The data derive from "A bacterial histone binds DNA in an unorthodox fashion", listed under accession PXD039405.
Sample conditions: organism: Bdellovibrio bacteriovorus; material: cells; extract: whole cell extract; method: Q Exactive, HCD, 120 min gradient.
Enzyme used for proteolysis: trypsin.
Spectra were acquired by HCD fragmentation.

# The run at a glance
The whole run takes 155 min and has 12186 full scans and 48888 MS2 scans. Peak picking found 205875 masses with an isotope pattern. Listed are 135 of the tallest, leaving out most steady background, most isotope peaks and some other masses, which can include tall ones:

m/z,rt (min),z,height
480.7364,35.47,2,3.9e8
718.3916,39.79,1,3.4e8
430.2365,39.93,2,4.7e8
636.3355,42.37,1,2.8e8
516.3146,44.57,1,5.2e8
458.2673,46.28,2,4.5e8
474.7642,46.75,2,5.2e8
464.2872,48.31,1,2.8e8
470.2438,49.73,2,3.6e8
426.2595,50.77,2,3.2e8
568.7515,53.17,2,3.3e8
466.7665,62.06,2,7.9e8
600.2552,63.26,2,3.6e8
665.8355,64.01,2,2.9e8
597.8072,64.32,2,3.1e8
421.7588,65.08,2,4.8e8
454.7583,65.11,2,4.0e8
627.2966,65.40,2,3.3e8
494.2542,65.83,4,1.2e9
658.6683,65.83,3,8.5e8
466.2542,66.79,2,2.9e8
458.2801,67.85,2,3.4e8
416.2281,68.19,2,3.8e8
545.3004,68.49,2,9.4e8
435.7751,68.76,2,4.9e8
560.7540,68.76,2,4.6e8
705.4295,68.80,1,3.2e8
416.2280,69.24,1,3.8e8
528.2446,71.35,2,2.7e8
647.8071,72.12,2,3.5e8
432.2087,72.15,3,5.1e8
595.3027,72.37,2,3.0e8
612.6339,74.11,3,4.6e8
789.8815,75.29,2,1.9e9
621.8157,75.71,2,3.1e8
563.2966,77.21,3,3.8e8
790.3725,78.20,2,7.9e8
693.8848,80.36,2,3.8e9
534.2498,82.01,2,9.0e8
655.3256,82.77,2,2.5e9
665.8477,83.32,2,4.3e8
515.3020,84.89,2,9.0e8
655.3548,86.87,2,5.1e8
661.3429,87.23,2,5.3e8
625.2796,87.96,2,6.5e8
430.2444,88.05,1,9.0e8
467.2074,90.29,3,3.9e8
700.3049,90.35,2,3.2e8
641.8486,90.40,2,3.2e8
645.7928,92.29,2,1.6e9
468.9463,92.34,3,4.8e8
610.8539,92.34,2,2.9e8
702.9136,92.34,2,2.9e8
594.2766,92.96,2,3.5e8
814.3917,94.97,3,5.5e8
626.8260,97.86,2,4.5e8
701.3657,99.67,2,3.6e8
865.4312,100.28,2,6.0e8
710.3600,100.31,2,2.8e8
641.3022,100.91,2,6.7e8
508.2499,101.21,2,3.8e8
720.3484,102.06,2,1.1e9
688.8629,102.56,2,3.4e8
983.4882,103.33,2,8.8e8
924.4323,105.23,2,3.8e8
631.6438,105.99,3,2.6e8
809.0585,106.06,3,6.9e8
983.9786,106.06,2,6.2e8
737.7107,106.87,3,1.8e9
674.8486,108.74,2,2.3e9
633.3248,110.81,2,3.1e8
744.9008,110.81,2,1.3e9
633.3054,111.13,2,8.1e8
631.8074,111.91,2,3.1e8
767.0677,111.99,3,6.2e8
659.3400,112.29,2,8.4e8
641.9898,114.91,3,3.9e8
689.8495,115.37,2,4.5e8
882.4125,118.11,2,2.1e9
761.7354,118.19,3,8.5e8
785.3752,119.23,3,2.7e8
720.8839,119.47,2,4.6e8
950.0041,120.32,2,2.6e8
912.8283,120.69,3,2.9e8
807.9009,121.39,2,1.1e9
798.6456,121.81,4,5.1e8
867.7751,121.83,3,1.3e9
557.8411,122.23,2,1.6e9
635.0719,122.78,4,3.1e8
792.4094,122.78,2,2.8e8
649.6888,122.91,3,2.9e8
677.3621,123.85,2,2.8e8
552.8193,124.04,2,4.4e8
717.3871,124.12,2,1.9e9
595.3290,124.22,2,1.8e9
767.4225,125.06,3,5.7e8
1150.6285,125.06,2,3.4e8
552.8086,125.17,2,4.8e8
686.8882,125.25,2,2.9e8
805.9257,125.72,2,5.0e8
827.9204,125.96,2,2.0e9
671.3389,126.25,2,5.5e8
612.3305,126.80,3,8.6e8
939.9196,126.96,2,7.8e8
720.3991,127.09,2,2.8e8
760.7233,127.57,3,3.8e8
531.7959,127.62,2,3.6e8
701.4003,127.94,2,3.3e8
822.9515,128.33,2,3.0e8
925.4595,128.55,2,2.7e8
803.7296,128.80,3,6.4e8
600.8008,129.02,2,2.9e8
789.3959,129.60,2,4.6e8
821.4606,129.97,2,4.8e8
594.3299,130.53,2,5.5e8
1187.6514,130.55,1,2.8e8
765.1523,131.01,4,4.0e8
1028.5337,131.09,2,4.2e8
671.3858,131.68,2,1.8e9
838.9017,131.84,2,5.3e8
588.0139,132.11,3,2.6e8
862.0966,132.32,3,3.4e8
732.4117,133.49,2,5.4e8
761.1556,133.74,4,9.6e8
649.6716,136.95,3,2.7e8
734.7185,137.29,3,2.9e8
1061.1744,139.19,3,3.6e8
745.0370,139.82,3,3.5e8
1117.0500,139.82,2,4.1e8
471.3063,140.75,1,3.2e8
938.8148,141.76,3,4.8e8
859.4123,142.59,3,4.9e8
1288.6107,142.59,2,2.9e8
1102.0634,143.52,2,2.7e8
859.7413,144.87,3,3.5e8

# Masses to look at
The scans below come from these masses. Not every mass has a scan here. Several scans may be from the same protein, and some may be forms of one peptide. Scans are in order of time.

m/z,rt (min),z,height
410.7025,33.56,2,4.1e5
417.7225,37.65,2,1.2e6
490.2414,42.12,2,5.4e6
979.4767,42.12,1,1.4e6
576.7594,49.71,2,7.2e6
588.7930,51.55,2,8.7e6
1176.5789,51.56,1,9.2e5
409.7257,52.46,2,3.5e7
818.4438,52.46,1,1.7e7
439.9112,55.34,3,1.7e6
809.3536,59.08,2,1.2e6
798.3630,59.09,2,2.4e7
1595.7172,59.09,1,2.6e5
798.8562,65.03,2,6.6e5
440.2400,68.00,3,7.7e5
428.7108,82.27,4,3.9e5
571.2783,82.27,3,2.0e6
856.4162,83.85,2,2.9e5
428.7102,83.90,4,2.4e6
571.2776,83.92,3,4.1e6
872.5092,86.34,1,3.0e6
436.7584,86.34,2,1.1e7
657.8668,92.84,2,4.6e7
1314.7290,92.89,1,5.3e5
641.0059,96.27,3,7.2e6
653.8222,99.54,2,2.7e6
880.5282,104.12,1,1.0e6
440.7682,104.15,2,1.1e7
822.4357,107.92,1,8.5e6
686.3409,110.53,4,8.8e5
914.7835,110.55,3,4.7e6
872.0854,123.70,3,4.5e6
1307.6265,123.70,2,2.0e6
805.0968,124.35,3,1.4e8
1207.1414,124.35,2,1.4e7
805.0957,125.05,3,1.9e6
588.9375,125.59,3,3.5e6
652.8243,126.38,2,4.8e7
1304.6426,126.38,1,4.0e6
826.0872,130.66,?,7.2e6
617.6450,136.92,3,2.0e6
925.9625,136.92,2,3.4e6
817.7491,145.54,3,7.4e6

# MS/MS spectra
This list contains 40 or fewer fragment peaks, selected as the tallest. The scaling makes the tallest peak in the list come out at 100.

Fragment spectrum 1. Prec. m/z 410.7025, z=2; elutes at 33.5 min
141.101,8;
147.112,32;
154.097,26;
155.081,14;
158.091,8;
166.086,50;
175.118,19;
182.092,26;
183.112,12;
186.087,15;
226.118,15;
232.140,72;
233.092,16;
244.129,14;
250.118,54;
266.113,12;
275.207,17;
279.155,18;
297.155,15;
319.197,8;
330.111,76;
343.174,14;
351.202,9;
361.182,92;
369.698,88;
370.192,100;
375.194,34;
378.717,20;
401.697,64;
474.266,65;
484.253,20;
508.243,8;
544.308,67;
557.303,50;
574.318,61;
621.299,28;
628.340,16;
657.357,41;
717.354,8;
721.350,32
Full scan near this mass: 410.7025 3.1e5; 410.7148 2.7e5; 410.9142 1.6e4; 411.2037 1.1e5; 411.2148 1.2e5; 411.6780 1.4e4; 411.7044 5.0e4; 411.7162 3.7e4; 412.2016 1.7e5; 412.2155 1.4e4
Assignment: QAM[Oxidation]IEGR
Estimated confidence: 99%
Interpreted peaks: 158.091 is y_1-NH3, 175.118 is y_1, 182.092 is b_2-H2O, 232.140 is y_2, 330.111 is b_3-NH3, 343.174 is y_3-H2O, 361.182 is y_3, 401.697 is prec-H2O^2, 474.266 is y_4, 557.303 is y_5-CH4SO, 621.299 is y_5, 628.340 is y_6-CH4SO

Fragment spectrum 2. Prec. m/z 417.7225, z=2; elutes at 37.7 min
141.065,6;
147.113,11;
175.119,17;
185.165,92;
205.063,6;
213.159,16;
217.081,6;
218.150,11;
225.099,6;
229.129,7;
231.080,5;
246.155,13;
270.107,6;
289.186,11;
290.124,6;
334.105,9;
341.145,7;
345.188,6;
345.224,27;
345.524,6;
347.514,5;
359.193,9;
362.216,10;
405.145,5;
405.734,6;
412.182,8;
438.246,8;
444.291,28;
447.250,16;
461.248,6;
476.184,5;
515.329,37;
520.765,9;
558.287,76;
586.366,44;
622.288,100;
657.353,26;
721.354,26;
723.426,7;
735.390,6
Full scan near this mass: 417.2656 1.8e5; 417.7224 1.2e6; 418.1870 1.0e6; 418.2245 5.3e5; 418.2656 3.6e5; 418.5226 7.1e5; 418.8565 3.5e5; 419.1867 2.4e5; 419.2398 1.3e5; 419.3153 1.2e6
Assignment: LVGM[Oxidation]EAAK
Estimated confidence: 99%
Interpreted peaks: 147.113 is y_1, 185.165 is a_2, 213.159 is b_2, 218.150 is y_2, 289.186 is y_3, 334.105 is int(GM[Oxidation]E), 405.145 is int(GM[Oxidation]EA), 558.287 is y_6-CH4SO, 622.288 is y_6, 657.353 is y_7-CH4SO, 721.354 is y_7

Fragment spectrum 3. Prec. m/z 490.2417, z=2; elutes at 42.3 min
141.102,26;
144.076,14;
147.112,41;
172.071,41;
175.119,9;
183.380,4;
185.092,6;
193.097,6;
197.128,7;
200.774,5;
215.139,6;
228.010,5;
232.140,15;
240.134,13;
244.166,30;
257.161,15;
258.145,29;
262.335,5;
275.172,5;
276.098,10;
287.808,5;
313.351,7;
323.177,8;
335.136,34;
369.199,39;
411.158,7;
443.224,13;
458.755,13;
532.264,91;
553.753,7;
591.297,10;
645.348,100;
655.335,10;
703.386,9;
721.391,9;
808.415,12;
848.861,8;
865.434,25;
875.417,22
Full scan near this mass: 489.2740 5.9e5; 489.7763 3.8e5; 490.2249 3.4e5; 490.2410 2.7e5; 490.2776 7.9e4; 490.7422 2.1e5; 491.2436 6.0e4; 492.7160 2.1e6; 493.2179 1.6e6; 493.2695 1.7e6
Assignment: NGYLYHGR
Estimated confidence: 99%
Interpreted peaks: 144.076 is a_2, 172.071 is b_2, 175.119 is y_1, 232.140 is y_2, 323.177 is y_5^2, 335.136 is b_3, 369.199 is y_3, 532.264 is y_4, 645.348 is y_5, 808.415 is y_6, 865.434 is y_7

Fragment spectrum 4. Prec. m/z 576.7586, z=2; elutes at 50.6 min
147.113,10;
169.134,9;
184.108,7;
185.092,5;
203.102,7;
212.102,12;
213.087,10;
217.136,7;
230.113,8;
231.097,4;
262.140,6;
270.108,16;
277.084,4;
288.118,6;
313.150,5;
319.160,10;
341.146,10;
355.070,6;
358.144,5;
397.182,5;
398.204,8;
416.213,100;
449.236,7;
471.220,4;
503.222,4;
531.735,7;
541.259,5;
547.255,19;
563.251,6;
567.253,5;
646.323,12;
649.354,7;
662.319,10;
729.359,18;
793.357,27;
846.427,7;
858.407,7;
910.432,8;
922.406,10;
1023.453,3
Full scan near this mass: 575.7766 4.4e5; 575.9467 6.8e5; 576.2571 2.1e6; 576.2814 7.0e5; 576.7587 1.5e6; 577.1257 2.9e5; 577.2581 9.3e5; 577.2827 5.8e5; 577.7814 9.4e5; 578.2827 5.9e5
Assignment: not identified

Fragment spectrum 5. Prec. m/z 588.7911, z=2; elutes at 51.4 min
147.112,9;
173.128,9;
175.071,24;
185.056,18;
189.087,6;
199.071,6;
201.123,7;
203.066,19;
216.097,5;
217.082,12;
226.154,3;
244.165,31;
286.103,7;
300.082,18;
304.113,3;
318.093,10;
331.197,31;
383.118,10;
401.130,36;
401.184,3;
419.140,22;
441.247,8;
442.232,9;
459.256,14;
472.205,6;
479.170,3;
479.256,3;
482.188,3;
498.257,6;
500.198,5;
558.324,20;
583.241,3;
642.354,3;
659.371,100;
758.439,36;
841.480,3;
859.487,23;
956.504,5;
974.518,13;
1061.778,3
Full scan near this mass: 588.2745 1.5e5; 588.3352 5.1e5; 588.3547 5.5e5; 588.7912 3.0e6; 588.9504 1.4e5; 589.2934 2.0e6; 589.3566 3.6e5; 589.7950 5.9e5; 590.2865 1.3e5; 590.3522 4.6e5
Assignment: DSDTVTVQSPK
Estimated confidence: 99%
Interpreted peaks: 147.112 is y_1, 173.128 is int(TV-CO), 175.071 is a_2, 185.056 is b_2-H2O, 189.087 is int(DT-CO), 199.071 is int(DT-H2O), 201.123 is int(TV), 203.066 is b_2, 216.097 is int(QS), 217.082 is int(DT), 226.154 is y_2-H2O, 244.165 is y_2, 286.103 is int(SDT-H2O), 300.082 is b_3-H2O, 304.113 is int(SDT), 318.093 is b_3, 331.197 is y_3, 401.130 is b_4-H2O, 419.140 is b_4, 441.247 is y_4-H2O, 442.232 is y_4-NH3, 459.256 is y_4, 500.198 is b_5-H2O, 558.324 is y_5, 659.371 is y_6, 758.439 is y_7, 841.480 is y_8-H2O, 859.487 is y_8, 956.504 is y_9-H2O, 974.518 is y_9

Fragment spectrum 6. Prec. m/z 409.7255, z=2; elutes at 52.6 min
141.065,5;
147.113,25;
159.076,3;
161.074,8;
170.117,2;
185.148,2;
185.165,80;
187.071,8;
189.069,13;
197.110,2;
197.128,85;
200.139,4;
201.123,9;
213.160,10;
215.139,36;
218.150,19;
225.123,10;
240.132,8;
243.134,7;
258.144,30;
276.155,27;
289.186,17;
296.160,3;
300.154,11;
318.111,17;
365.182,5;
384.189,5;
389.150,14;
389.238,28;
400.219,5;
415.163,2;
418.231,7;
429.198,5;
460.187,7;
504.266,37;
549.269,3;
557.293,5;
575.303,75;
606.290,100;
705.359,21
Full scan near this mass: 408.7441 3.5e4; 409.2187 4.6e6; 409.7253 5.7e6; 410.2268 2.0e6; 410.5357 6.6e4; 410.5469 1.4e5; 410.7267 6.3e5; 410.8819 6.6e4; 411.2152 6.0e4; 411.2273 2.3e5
Against scan 2, the neutral mass is about 15.99 Da lighter. The peaks in common include scan 2's b_2, y_1, y_2 and y_3. Moved by the same mass: that scan's y_6 to 606.290, y_7 to 705.359.
Assignment: LVGMEAAK
Estimated confidence: 99%
Interpreted peaks: 147.113 is y_1, 185.165 is a_2, 200.139 is y_2-H2O, 201.123 is y_2-NH3, 213.160 is b_2, 218.150 is y_2, 289.186 is y_3, 318.111 is int(GME), 389.150 is int(GMEA), 400.219 is y_4-H2O, 418.231 is y_4, 549.269 is y_5, 606.290 is y_6, 705.359 is y_7

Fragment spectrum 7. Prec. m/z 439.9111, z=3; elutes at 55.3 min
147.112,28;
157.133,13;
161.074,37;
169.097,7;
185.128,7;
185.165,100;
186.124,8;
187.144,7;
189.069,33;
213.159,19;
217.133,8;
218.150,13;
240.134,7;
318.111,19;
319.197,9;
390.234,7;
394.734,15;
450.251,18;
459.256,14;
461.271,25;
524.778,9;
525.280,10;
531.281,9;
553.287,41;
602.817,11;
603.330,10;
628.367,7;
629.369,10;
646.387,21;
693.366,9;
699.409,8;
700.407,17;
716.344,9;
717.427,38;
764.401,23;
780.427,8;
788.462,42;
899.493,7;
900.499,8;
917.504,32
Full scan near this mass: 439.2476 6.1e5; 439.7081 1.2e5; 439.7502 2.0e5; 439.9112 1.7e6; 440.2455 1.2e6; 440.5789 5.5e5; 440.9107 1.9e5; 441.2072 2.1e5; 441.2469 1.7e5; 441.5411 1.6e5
Relative to scan 6, the neutral mass is about 499.28 Da heavier. Shared peaks include scan 6's b_2, y_1 and y_2. Shifted by that mass: that scan's y_3 to 788.462 (y_8 here), y_4 to 917.504 (y_9 here).
Assignment: LVGMEAAK[Carbamidomethyl]AATAK
Estimated confidence: 90%
Interpreted peaks: 147.112 is y_1, 161.074 is int(GM-CO), 185.165 is a_2, 189.069 is int(GM), 213.159 is b_2, 218.150 is y_2, 318.111 is int(GME), 319.197 is y_3, 390.234 is y_4, 394.734 is y_8^2, 450.251 is y_9-H2O^2, 459.256 is y_9^2, 461.271 is y_5, 524.778 is y_10^2, 525.280 is y_10^2+i, 553.287 is y_11^2, 602.817 is y_12^2, 646.387 is y_6, 699.409 is y_7-H2O, 717.427 is y_7, 788.462 is y_8, 899.493 is y_9-H2O, 900.499 is y_9-H2O+i, 917.504 is y_9

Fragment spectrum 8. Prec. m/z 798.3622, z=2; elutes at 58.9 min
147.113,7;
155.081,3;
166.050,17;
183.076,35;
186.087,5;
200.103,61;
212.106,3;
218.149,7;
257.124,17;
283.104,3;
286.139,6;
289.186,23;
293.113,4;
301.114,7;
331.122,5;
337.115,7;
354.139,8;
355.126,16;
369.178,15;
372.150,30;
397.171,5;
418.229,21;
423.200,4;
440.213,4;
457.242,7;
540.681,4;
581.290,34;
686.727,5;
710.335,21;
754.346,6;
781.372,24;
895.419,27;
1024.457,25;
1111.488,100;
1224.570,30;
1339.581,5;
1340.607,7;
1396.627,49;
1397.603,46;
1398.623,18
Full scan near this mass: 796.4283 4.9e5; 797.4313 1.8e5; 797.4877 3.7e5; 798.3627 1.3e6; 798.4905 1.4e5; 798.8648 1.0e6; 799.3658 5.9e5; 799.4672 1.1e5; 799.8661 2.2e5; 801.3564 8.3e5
Assignment: AQGDISENAEYEAAK
Estimated confidence: 99%
Interpreted peaks: 147.113 is y_1, 183.076 is b_2-NH3, 186.087 is int(QG), 200.103 is b_2, 218.149 is y_2, 257.124 is b_3, 286.139 is int(GDI), 289.186 is y_3, 293.113 is int(EY), 301.114 is int(QGD), 331.122 is int(SEN), 354.139 is b_4-H2O, 355.126 is b_4-NH3, 372.150 is b_4, 418.229 is y_4, 581.290 is y_5, 710.335 is y_6, 781.372 is y_7, 895.419 is y_8, 1024.457 is y_9, 1111.488 is y_10, 1224.570 is y_11, 1396.627 is y_13

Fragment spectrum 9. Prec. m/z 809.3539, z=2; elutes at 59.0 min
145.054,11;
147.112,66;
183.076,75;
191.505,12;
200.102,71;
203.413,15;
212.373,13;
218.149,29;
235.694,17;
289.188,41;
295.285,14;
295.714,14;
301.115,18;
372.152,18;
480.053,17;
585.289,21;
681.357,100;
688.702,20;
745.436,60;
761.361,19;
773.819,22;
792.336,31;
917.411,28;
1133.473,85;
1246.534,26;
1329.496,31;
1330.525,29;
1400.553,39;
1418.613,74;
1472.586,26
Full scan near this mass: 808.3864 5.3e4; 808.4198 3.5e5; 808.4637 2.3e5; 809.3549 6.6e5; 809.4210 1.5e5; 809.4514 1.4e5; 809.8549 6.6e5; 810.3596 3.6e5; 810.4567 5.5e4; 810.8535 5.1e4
Relative to scan 8, this peptide measures about 21.98 Da heavier. The peaks in common include that scan's b_2, b_4, y_1, y_2 and y_3. Moved by the same mass: scan 8's y_8 to 917.411, y_10 to 1133.473, y_11 to 1246.534, y_13 to 1418.613.
Assignment: AQGDISENAEYEAAK plus a sodium ion in place of a proton (+21.982 Da), site not determined
Estimated confidence: 90%
Interpreted peaks: 147.112 is y_1, 183.076 is b_2-NH3, 200.102 is b_2, 218.149 is y_2, 289.188 is y_3, 301.115 is int(QGD), 372.152 is b_4, 917.411 is y_8, 1133.473 is y_10, 1246.534 is y_11, 1329.496 is b_12, 1400.553 is b_13, 1418.613 is y_13

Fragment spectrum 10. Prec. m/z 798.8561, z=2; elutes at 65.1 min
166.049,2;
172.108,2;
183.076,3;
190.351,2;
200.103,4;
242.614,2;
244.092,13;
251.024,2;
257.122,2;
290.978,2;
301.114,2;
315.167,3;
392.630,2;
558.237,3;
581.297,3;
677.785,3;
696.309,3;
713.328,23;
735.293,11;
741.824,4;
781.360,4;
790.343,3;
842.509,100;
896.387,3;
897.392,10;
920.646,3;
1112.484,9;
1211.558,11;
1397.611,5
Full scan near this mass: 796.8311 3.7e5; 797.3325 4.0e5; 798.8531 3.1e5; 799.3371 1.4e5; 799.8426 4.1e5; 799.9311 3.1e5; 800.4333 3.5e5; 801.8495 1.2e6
Against scan 8, this peptide measures about 0.99 Da heavier. The peaks in common include that scan's b_2, b_3, y_5 and y_7. Shifted by that mass: scan 8's y_8 to 896.387, y_10 to 1112.484, y_13 to 1397.611.
Assignment: AQGDISEN[Deamidated]AEYEAAK
Estimated confidence: 90%
Interpreted peaks: 172.108 is a_2, 183.076 is b_2-NH3, 200.103 is b_2, 257.122 is b_3, 581.297 is y_5, 781.360 is y_7, 790.343 is prec-NH3^2, 896.387 is y_8, 1112.484 is y_10, 1397.611 is y_13

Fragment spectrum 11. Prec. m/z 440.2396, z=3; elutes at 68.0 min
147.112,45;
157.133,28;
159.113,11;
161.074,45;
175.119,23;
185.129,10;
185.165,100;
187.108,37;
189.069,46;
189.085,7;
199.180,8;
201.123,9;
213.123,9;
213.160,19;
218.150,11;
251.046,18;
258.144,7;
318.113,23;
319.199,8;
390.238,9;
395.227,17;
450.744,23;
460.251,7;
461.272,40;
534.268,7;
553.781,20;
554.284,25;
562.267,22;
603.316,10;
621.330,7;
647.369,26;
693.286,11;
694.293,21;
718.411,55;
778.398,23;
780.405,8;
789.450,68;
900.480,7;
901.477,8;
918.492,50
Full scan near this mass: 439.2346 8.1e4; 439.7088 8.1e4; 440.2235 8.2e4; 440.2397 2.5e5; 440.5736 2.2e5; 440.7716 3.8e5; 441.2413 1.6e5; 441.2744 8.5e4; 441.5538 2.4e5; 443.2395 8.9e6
Relative to scan 7, the neutral mass is about 0.99 Da heavier. The peaks in common include that scan's b_2, y_1, y_2, y_3, y_4 and y_5. Moved by the same mass, divided by the ion's charge: that scan's y_6 to 647.369, y_7 to 718.411, y_8 to 789.450, y_8^2 to 395.227, y_9 to 918.492.
Assignment: LVGMEAAK[Carboxymethyl]AATAK
Estimated confidence: 75%
Not ruled out: other (25%)
Interpreted peaks: 147.112 is y_1, 161.074 is int(GM-CO), 185.165 is a_2, 187.108 is y_4-NH3^2, 189.069 is int(GM), 201.123 is y_2-NH3, 213.160 is b_2, 218.150 is y_2, 258.144 is int(AK[Carboxymethyl]), 318.113 is int(GME), 319.199 is y_3, 390.238 is y_4, 395.227 is y_8^2, 450.744 is y_9-H2O^2, 461.272 is y_5, 553.781 is y_11^2, 554.284 is y_11^2+i, 603.316 is y_12^2, 647.369 is y_6, 718.411 is y_7, 789.450 is y_8, 900.480 is y_9-H2O, 901.477 is y_9-H2O+i, 918.492 is y_9

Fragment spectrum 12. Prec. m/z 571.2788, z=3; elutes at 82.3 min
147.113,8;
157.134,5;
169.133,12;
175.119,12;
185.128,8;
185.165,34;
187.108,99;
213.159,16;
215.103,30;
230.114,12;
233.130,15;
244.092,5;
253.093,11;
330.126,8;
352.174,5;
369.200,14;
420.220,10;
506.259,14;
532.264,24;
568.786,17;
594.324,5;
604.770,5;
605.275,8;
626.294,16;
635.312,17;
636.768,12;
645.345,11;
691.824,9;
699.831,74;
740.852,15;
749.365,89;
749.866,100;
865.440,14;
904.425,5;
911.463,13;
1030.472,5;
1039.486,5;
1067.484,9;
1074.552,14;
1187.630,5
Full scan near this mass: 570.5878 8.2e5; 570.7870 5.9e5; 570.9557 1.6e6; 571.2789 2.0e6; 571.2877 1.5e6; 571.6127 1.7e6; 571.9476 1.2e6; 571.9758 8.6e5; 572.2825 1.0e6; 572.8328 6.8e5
Compared with scan 3, the neutral mass is about 732.35 Da heavier. Recurring here: scan 3's y_1, y_3, y_4, y_5 and y_7. Moved by the same mass: that scan's b_2 to 904.425 (b_8 here), b_3 to 1067.484 (b_9 here).
Assignment: DVVFDRN[Deamidated]GYLYHGR
Estimated confidence: 98%
Interpreted peaks: 175.119 is y_1, 187.108 is a_2, 215.103 is b_2, 352.174 is y_3-NH3, 369.200 is y_3, 532.264 is y_4, 568.786 is y_9^2, 626.294 is y_10^2, 645.345 is y_5, 699.831 is y_11^2, 740.852 is b_12^2, 749.365 is y_12^2, 749.866 is y_12^2+i, 865.440 is y_7, 904.425 is b_8, 1039.486 is a_9, 1067.484 is b_9

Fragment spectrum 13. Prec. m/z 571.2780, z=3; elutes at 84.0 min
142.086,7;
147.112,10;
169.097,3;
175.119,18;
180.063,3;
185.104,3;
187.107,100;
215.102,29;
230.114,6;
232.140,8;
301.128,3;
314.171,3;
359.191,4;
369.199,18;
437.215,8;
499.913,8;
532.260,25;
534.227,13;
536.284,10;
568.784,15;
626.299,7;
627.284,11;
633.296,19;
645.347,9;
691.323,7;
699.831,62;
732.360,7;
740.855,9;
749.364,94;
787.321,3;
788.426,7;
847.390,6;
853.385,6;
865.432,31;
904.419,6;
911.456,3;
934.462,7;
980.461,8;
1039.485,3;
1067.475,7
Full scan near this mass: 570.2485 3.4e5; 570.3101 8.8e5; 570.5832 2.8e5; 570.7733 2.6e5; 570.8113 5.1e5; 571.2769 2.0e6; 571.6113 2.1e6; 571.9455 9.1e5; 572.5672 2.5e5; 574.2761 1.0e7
The same precursor as scan 12, but 2 min later. Shared peaks include scan 12's y_3, y_4, y_5, y_7, y_9^2, y_10^2, y_11^2 and y_12^2.
Assignment: DVVFDRN[Deamidated]GYLYHGR
Estimated confidence: 99%
Interpreted peaks: 175.119 is y_1, 185.104 is y_3^2, 187.107 is a_2, 215.102 is b_2, 232.140 is y_2, 301.128 is int(YH), 314.171 is b_3, 369.199 is y_3, 499.913 is y_12^3, 532.260 is y_4, 534.227 is int(FDRN[Deamidated]), 568.784 is y_9^2, 626.299 is y_10^2, 645.347 is y_5, 691.323 is y_11-NH3^2, 699.831 is y_11^2, 732.360 is b_6, 740.855 is b_12^2, 749.364 is y_12^2, 847.390 is b_7, 865.432 is y_7, 904.419 is b_8, 980.461 is y_8, 1039.485 is a_9, 1067.475 is b_9

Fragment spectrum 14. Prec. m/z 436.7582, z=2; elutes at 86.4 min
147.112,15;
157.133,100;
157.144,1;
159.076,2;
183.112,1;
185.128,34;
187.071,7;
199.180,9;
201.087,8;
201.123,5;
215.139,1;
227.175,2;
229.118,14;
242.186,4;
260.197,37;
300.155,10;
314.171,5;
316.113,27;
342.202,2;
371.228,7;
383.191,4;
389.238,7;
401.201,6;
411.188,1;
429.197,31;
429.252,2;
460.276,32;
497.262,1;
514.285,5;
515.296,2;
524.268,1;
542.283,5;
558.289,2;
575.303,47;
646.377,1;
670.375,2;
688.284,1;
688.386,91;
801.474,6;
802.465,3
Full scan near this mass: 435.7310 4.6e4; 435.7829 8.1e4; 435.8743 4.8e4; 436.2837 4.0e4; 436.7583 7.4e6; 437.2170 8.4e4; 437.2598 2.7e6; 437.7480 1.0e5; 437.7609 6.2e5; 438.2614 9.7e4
Assignment: ALLDAELK
Estimated confidence: 99%
Interpreted peaks: 147.112 is y_1, 157.133 is a_2, 159.076 is int(DA-CO), 185.128 is b_2, 187.071 is int(DA), 199.180 is int(LL-CO), 201.087 is int(AE), 201.123 is int(LD-CO), 227.175 is int(LL), 229.118 is int(LD), 242.186 is y_2-H2O, 260.197 is y_2, 300.155 is int(LDA), 314.171 is int(AEL), 316.113 is int(DAE), 342.202 is int(LLD), 371.228 is y_3-H2O, 389.238 is y_3, 429.197 is int(LDAE), 460.276 is y_4, 575.303 is y_5, 670.375 is y_6-H2O, 688.386 is y_6, 801.474 is y_7

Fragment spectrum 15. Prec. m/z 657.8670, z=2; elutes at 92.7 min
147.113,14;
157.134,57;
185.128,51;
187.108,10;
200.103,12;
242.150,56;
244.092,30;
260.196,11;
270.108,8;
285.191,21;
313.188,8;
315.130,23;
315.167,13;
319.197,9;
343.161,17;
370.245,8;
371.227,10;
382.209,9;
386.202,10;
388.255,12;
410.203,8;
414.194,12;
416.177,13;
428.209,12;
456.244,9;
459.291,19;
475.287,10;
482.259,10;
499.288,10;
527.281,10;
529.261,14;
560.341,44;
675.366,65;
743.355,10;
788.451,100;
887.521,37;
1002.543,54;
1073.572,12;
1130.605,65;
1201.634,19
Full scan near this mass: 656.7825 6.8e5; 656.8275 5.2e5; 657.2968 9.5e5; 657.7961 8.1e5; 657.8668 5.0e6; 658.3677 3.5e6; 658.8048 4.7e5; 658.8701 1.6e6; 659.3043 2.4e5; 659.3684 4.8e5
Assignment: LAGADVIDTAQIK
Estimated confidence: 99%
Interpreted peaks: 147.113 is y_1, 157.134 is a_2, 185.128 is b_2, 200.103 is int(AQ), 242.150 is b_3, 244.092 is int(GAD), 260.196 is y_2, 285.191 is a_4, 313.188 is b_4, 315.130 is int(AGAD), 343.161 is int(GADV), 370.245 is y_3-H2O, 371.227 is y_3-NH3, 388.255 is y_3, 410.203 is b_5-H2O, 416.177 is int(DTAQ), 428.209 is b_5, 459.291 is y_4, 499.288 is a_6, 527.281 is b_6, 560.341 is y_5, 675.366 is y_6, 788.451 is y_7, 887.521 is y_8, 1002.543 is y_9, 1073.572 is y_10, 1130.605 is y_11, 1201.634 is y_12

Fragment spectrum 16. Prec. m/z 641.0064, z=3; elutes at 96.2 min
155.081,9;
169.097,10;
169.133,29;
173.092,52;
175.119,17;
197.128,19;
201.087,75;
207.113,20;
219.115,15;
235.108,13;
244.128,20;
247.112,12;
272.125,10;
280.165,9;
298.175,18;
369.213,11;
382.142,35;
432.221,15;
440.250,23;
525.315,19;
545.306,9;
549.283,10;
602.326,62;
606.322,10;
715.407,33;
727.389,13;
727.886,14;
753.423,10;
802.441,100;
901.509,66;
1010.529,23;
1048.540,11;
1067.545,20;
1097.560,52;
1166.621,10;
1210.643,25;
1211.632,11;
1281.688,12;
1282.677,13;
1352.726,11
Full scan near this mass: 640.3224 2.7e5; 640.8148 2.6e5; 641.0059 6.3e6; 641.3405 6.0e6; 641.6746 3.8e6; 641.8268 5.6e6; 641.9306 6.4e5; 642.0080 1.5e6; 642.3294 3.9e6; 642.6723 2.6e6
Assignment: AEAPVTAALSGAEIDHLQK
Estimated confidence: 99%
Interpreted peaks: 173.092 is a_2, 201.087 is b_2, 244.128 is a_3, 272.125 is b_3, 280.165 is int(PVT-H2O), 298.175 is int(PVT), 369.213 is int(APVT), 440.250 is int(PVTAA), 525.315 is y_4, 549.283 is y_10^2, 727.389 is y_14^2, 727.886 is y_14^2+i, 753.423 is y_6, 1010.529 is y_9, 1097.560 is y_10, 1210.643 is y_11, 1352.726 is y_13
Likely interfering peptide: AYM[Oxidation]VSLGIAADR/2 at m/z 641.83, with 175.119 is y_1, 235.108 is b_2, 382.142 is b_3, 432.221 is y_4, 545.306 is y_5, 602.326 is y_6, 715.407 is y_7, 802.441 is y_8, 901.509 is y_9, 1048.540 is y_10

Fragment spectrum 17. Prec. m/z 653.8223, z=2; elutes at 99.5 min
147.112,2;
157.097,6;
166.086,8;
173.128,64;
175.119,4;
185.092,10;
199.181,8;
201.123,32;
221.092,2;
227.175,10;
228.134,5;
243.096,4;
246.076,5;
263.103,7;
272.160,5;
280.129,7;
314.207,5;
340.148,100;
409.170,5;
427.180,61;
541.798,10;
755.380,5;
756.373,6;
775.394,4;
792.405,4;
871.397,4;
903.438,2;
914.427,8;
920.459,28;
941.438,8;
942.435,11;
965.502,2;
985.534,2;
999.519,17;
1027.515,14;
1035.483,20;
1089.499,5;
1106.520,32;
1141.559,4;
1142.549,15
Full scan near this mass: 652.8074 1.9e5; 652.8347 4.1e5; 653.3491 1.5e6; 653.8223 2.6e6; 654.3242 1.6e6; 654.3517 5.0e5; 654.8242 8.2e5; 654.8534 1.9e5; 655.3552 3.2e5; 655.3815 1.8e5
Assignment: SLADGAREGGLNF
Estimated confidence: 99%
Interpreted peaks: 166.086 is y_1, 173.128 is a_2, 201.123 is b_2, 228.134 is int(LN), 263.103 is y_2-NH3, 272.160 is b_3, 280.129 is y_2, 792.405 is y_7, 903.438 is y_9-NH3, 914.427 is b_10, 920.459 is y_9, 999.519 is a_11, 1027.515 is b_11, 1035.483 is y_10, 1089.499 is y_11-NH3, 1106.520 is y_11, 1141.559 is b_12

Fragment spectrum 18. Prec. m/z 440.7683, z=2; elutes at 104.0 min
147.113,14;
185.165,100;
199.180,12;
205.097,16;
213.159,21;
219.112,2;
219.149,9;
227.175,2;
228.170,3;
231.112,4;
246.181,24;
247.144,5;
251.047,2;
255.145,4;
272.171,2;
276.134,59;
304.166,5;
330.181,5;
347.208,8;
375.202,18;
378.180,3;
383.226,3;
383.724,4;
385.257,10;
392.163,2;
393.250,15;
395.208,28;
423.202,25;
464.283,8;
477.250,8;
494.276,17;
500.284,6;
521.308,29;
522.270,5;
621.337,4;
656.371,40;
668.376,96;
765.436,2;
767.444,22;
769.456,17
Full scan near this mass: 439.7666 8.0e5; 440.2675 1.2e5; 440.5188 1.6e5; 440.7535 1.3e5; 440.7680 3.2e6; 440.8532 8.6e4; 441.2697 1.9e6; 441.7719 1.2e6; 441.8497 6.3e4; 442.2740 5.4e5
Assignment: IVFGAFVK
Estimated confidence: 99%
Interpreted peaks: 147.113 is y_1, 185.165 is a_2, 205.097 is int(FG), 213.159 is b_2, 219.112 is int(AF), 219.149 is int(VF-CO), 228.170 is y_2-H2O, 246.181 is y_2, 247.144 is int(VF), 276.134 is int(FGA), 304.166 is int(VFG), 375.202 is int(VFGA), 393.250 is y_3, 423.202 is int(FGAF), 464.283 is y_4, 521.308 is y_5, 668.376 is y_6, 767.444 is y_7

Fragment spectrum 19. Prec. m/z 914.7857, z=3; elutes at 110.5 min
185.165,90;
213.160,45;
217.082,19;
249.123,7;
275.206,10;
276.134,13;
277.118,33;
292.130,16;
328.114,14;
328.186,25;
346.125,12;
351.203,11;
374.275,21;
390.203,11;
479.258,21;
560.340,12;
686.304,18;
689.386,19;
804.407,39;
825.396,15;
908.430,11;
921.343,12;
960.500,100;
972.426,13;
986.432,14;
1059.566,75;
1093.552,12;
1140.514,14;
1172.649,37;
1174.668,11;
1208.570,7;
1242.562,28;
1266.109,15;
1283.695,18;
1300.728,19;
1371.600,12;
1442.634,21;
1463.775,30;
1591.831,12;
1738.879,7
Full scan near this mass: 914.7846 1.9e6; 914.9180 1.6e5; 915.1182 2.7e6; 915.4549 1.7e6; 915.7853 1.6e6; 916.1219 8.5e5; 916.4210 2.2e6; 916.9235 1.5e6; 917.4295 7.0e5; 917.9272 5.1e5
Assignment: IVDTESEETFQYQIVGVDEADVKK
Estimated confidence: 99%
Interpreted peaks: 185.165 is a_2, 213.160 is b_2, 217.082 is int(DT), 249.123 is int(TF), 275.206 is y_2, 276.134 is int(FQ), 292.130 is int(QY), 328.114 is int(DTE-H2O), 328.186 is b_3, 346.125 is int(DTE), 374.275 is y_3, 560.340 is y_5, 689.386 is y_6, 804.407 is y_7, 960.500 is y_9, 986.432 is b_9-H2O, 1059.566 is y_10, 1172.649 is y_11, 1283.695 is y_12-NH3, 1442.634 is b_12, 1463.775 is y_13, 1591.831 is y_14

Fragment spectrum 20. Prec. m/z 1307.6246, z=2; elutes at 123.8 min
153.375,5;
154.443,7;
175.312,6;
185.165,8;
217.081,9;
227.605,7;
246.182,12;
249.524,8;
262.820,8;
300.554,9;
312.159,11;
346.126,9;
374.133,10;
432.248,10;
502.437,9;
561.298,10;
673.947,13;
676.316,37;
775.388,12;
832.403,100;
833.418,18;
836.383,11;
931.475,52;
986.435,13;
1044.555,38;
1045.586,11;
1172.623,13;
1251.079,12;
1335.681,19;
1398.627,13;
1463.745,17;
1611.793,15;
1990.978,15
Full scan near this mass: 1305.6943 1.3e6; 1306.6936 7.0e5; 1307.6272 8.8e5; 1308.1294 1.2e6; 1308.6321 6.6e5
Relative to scan 19, this peptide measures about 128.10 Da lighter. Moved by the same mass: that scan's y_3 to 246.182 (y_2 here), y_5 to 432.248 (y_4 here), y_6 to 561.298 (y_5 here), y_7 to 676.316 (y_6 here), y_9 to 832.403 (y_8 here).
Assignment: IVDTESEETFQYQIVGVDEADVK
Estimated confidence: 99%
Interpreted peaks: 185.165 is a_2, 217.081 is int(DT), 246.182 is y_2, 346.126 is int(DTE), 432.248 is y_4, 561.298 is y_5, 676.316 is y_6, 775.388 is y_7, 832.403 is y_8, 931.475 is y_9, 986.435 is b_9-H2O, 1044.555 is y_10, 1172.623 is y_11, 1251.079 is y_22^2, 1335.681 is y_12, 1463.745 is y_13

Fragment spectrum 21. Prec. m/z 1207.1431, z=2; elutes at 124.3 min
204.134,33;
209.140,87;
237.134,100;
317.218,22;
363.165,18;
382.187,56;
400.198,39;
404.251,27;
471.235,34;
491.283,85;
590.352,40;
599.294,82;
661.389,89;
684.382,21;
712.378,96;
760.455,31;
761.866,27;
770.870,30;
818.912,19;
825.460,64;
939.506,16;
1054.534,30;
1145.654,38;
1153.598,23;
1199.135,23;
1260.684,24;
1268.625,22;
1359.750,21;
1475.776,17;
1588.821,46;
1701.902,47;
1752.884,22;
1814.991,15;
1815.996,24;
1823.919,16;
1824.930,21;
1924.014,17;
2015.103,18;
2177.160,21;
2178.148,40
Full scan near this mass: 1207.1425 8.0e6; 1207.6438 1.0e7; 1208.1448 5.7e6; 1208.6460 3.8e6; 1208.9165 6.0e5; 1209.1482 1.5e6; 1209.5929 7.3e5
Assignment: HVYAQIINDVDGNTLVAVSSLGK
Estimated confidence: 99%
Interpreted peaks: 204.134 is y_2, 209.140 is a_2, 237.134 is b_2, 317.218 is y_3, 363.165 is int(YAQ), 382.187 is b_3-H2O, 400.198 is b_3, 404.251 is y_4, 471.235 is b_4, 491.283 is y_5, 590.352 is y_6, 599.294 is b_5, 661.389 is y_7, 684.382 is a_6, 712.378 is b_6, 760.455 is y_8, 761.866 is b_14-H2O^2, 770.870 is b_14^2, 825.460 is b_7, 939.506 is b_8, 1054.534 is b_9, 1145.654 is y_12, 1153.598 is b_10, 1260.684 is y_13, 1268.625 is b_11, 1359.750 is y_14, 1588.821 is y_16, 1701.902 is y_17, 1752.884 is b_16, 1814.991 is y_18, 1815.996 is y_18+i, 1823.919 is b_17, 1824.930 is b_17+i, 2177.160 is y_21, 2178.148 is y_21+i

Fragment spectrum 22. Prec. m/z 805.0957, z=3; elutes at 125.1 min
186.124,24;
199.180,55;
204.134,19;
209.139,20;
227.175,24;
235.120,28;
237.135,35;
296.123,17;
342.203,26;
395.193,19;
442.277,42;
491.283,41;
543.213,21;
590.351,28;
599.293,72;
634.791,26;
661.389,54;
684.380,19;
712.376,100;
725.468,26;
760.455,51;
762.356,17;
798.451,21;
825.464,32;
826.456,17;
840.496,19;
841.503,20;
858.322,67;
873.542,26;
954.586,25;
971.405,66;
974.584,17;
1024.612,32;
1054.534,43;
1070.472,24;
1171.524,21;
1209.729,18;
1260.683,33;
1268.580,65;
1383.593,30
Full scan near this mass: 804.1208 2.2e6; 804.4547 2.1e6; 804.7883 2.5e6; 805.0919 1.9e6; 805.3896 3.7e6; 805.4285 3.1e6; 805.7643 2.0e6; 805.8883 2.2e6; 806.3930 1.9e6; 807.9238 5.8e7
The same neutral mass as scan 21, in a different charge state. Recurring here: scan 21's b_7, b_9, y_2, y_5, y_6, y_7, y_8 and y_13.
Assignment: HVYAQIINDVDGNTLVAVSSLGK
Estimated confidence: 99%
Interpreted peaks: 186.124 is y_2-H2O, 199.180 is int(II-CO), 204.134 is y_2, 209.139 is a_2, 227.175 is int(II), 237.135 is b_2, 491.283 is y_5, 590.351 is y_6, 599.293 is b_5, 661.389 is y_7, 684.380 is a_6, 712.376 is b_6, 760.455 is y_8, 762.356 is b_14-NH3^2, 825.464 is b_7, 873.542 is y_9, 974.584 is y_10, 1054.534 is b_9, 1260.683 is y_13

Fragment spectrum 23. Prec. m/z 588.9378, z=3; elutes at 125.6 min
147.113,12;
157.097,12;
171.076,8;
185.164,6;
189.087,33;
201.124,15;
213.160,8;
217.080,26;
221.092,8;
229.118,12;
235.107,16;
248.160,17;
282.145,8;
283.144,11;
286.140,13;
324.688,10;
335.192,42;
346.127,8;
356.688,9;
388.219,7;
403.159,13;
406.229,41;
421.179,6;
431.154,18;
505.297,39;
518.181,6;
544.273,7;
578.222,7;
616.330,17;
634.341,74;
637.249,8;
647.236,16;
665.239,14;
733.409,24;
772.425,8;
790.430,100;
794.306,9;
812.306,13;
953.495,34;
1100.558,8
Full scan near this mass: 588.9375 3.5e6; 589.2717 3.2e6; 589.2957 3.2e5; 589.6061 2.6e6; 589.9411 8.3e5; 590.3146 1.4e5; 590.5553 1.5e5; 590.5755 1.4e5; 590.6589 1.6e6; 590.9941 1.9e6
Assignment: unassigned

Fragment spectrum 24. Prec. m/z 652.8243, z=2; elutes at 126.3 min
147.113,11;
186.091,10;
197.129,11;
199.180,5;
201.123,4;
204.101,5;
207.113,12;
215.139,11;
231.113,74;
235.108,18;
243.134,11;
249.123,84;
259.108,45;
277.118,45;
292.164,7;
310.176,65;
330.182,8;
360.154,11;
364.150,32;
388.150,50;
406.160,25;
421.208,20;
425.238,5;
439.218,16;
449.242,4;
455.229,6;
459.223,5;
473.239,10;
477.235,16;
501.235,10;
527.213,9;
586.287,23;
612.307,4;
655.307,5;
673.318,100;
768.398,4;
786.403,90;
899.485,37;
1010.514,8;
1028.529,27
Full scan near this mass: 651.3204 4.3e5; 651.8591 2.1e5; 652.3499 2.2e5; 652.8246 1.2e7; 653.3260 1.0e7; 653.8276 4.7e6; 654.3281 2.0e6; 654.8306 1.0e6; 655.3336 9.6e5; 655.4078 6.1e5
Assignment: EFEIISFEYK
Estimated confidence: 99%
Interpreted peaks: 147.113 is y_1, 201.123 is int(IS), 207.113 is int(SF-CO), 215.139 is int(EI-CO), 235.108 is int(SF), 243.134 is int(EI), 249.123 is a_2, 259.108 is b_2-H2O, 277.118 is b_2, 292.164 is y_2-H2O, 310.176 is y_2, 364.150 is int(SFE), 388.150 is b_3-H2O, 406.160 is b_3, 421.208 is y_3-H2O, 439.218 is y_3, 477.235 is int(ISFE), 501.235 is b_4-H2O, 527.213 is int(SFEY), 586.287 is y_4, 655.307 is y_5-H2O, 673.318 is y_5, 768.398 is y_6-H2O, 786.403 is y_6, 899.485 is y_7, 1010.514 is y_8-H2O, 1028.529 is y_8

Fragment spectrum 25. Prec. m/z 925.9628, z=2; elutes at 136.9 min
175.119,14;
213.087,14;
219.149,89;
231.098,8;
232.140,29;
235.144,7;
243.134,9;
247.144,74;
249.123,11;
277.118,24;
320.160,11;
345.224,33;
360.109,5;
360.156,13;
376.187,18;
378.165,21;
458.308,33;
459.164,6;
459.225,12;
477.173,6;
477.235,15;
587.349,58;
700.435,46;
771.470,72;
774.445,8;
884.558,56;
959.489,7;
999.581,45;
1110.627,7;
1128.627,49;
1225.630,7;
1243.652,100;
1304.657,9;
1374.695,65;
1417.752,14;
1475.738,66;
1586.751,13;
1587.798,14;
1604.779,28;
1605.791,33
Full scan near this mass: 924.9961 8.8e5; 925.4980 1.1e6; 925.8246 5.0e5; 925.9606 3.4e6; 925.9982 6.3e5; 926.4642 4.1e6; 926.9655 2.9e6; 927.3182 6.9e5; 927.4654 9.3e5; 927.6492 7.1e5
Assignment: VFETMDEDLAIEILGR
Estimated confidence: 99%
Interpreted peaks: 175.119 is y_1, 213.087 is int(ET-H2O), 219.149 is a_2, 231.098 is int(ET), 232.140 is y_2, 243.134 is int(IE), 247.144 is b_2, 249.123 is int(FE-CO), 277.118 is int(FE), 345.224 is y_3, 360.156 is int(FET-H2O), 376.187 is b_3, 378.165 is int(FET), 458.308 is y_4, 459.225 is b_4-H2O, 477.235 is b_4, 587.349 is y_5, 700.435 is y_6, 771.470 is y_7, 884.558 is y_8, 999.581 is y_9, 1128.627 is y_10, 1225.630 is y_11-H2O, 1243.652 is y_11, 1374.695 is y_12, 1475.738 is y_13, 1604.779 is y_14, 1605.791 is y_14+i

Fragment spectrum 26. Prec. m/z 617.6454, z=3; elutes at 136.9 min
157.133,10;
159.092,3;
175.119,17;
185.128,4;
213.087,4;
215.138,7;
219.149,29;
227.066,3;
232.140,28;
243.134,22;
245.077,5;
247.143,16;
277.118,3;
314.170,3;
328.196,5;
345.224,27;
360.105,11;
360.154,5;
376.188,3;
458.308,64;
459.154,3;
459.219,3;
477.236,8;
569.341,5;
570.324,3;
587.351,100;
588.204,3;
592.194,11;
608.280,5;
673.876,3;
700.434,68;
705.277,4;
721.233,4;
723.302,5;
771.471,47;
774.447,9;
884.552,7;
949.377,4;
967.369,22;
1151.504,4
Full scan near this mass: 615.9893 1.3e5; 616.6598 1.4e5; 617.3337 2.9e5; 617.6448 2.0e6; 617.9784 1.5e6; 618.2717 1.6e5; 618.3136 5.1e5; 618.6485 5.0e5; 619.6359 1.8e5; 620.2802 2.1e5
The same neutral mass as scan 25, in a different charge state and at about the same time. The peaks in common include that scan's y_1, y_2, y_3, y_4, y_5, y_6, y_7 and y_8.
Assignment: VFETMDEDLAIEILGR
Estimated confidence: 99%
Interpreted peaks: 157.133 is int(LA-CO), 175.119 is y_1, 185.128 is int(LA), 215.138 is int(IE-CO), 219.149 is a_2, 227.066 is int(DE-H2O), 232.140 is y_2, 243.134 is int(IE), 245.077 is int(DE), 247.143 is b_2, 277.118 is int(FE), 314.170 is int(AIE), 328.196 is y_3-NH3, 345.224 is y_3, 360.105 is int(DED), 376.188 is b_3, 458.308 is y_4, 459.219 is b_4-H2O, 477.236 is b_4, 569.341 is y_5-H2O, 570.324 is y_5-NH3, 587.351 is y_5, 608.280 is b_5, 700.434 is y_6, 723.302 is b_6, 771.471 is y_7, 884.552 is y_8, 967.369 is b_8

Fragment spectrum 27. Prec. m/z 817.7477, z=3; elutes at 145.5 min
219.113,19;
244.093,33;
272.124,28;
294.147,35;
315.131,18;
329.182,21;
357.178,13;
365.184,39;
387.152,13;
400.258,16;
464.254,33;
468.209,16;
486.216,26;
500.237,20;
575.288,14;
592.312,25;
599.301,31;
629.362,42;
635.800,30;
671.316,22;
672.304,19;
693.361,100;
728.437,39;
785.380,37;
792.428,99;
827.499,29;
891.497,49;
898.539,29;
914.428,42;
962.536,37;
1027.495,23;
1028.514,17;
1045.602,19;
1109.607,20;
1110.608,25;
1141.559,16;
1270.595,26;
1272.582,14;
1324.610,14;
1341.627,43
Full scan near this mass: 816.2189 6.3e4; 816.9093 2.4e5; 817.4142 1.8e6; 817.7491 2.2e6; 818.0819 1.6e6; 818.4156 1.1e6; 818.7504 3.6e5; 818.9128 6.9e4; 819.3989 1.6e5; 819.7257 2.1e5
Assignment: unknown

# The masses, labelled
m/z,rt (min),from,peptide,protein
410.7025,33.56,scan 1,QAM[Oxidation]IEGR,greA
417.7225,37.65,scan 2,LVGM[Oxidation]EAAK,rplR
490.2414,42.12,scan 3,NGYLYHGR,rplR
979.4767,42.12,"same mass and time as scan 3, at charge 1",NGYLYHGR,rplR
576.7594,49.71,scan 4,no label,-
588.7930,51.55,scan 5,DSDTVTVQSPK,greA
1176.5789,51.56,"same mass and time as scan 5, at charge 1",DSDTVTVQSPK,greA
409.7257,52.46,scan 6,LVGMEAAK,rplR
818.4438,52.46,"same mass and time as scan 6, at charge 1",LVGMEAAK,rplR
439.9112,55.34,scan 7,LVGMEAAK[Carbamidomethyl]AATAK,rplR
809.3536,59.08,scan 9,AQGDISENAEYEAAK with a sodium ion in place of a proton (+21.982 Da) (unlocalised),greA
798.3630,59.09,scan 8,AQGDISENAEYEAAK,greA
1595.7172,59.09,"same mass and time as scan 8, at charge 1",AQGDISENAEYEAAK,greA
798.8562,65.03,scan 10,AQGDISEN[Deamidated]AEYEAAK,greA
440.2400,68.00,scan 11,LVGMEAAK[Carboxymethyl]AATAK (uncertain),"rplR, if the peptide is right"
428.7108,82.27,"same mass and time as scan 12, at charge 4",DVVFDRN[Deamidated]GYLYHGR,rplR
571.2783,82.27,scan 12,DVVFDRN[Deamidated]GYLYHGR,rplR
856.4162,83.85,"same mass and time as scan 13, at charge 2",DVVFDRN[Deamidated]GYLYHGR,rplR
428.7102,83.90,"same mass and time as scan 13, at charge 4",DVVFDRN[Deamidated]GYLYHGR,rplR
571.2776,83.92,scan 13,DVVFDRN[Deamidated]GYLYHGR,rplR
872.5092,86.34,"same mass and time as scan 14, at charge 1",ALLDAELK,greA
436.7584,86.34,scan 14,ALLDAELK,greA
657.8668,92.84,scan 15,LAGADVIDTAQIK,greA
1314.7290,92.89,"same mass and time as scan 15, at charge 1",LAGADVIDTAQIK,greA
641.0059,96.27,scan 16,AEAPVTAALSGAEIDHLQK,Magnesium transporter MgtE intracellular domain-containing protein (Q6MHY5)
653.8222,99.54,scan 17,SLADGAREGGLNF,rplR
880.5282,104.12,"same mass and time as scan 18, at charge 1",IVFGAFVK,greA
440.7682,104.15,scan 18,IVFGAFVK,greA
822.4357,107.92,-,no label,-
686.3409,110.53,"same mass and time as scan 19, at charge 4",IVDTESEETFQYQIVGVDEADVKK,greA
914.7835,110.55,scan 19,IVDTESEETFQYQIVGVDEADVKK,greA
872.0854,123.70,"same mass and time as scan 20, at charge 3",IVDTESEETFQYQIVGVDEADVK,greA
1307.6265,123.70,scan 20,IVDTESEETFQYQIVGVDEADVK,greA
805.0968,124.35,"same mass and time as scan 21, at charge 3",HVYAQIINDVDGNTLVAVSSLGK,rplR
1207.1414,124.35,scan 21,HVYAQIINDVDGNTLVAVSSLGK,rplR
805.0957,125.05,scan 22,HVYAQIINDVDGNTLVAVSSLGK,rplR
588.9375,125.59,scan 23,no label,-
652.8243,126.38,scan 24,EFEIISFEYK,greA
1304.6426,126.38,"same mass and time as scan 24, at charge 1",EFEIISFEYK,greA
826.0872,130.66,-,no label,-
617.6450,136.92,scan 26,VFETMDEDLAIEILGR,Magnesium transporter MgtE intracellular domain-containing protein (Q6MHY5)
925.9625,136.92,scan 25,VFETMDEDLAIEILGR,Magnesium transporter MgtE intracellular domain-containing protein (Q6MHY5)
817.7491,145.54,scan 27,no label,-

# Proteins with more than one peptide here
- Scans 1, 5, 8, 9, 10, 14, 15, 18, 19, 20 and 24: 9 peptides of Transcription elongation factor GreA (greA, Q6ML22). These scans cover residues 17-24, 43-57, 60-66, 74-86, 90-121, 139-149 and 153-162 of its 162 residues.
- Scans 2, 3, 6, 7, 12, 13, 17, 21 and 22: 6 peptides of Large ribosomal subunit protein uL18 (rplR, Q6MJ28). These scans cover residues 44-66, 77-89, 93-106 and 109-121 of its 121 residues. Scan 11 may belong here too.
- Scans 16, 25 and 26: 2 peptides of Magnesium transporter MgtE intracellular domain-containing protein (Bd3399, Q6MHY5). These scans cover residues 121-139 and 215-230 of its 267 residues.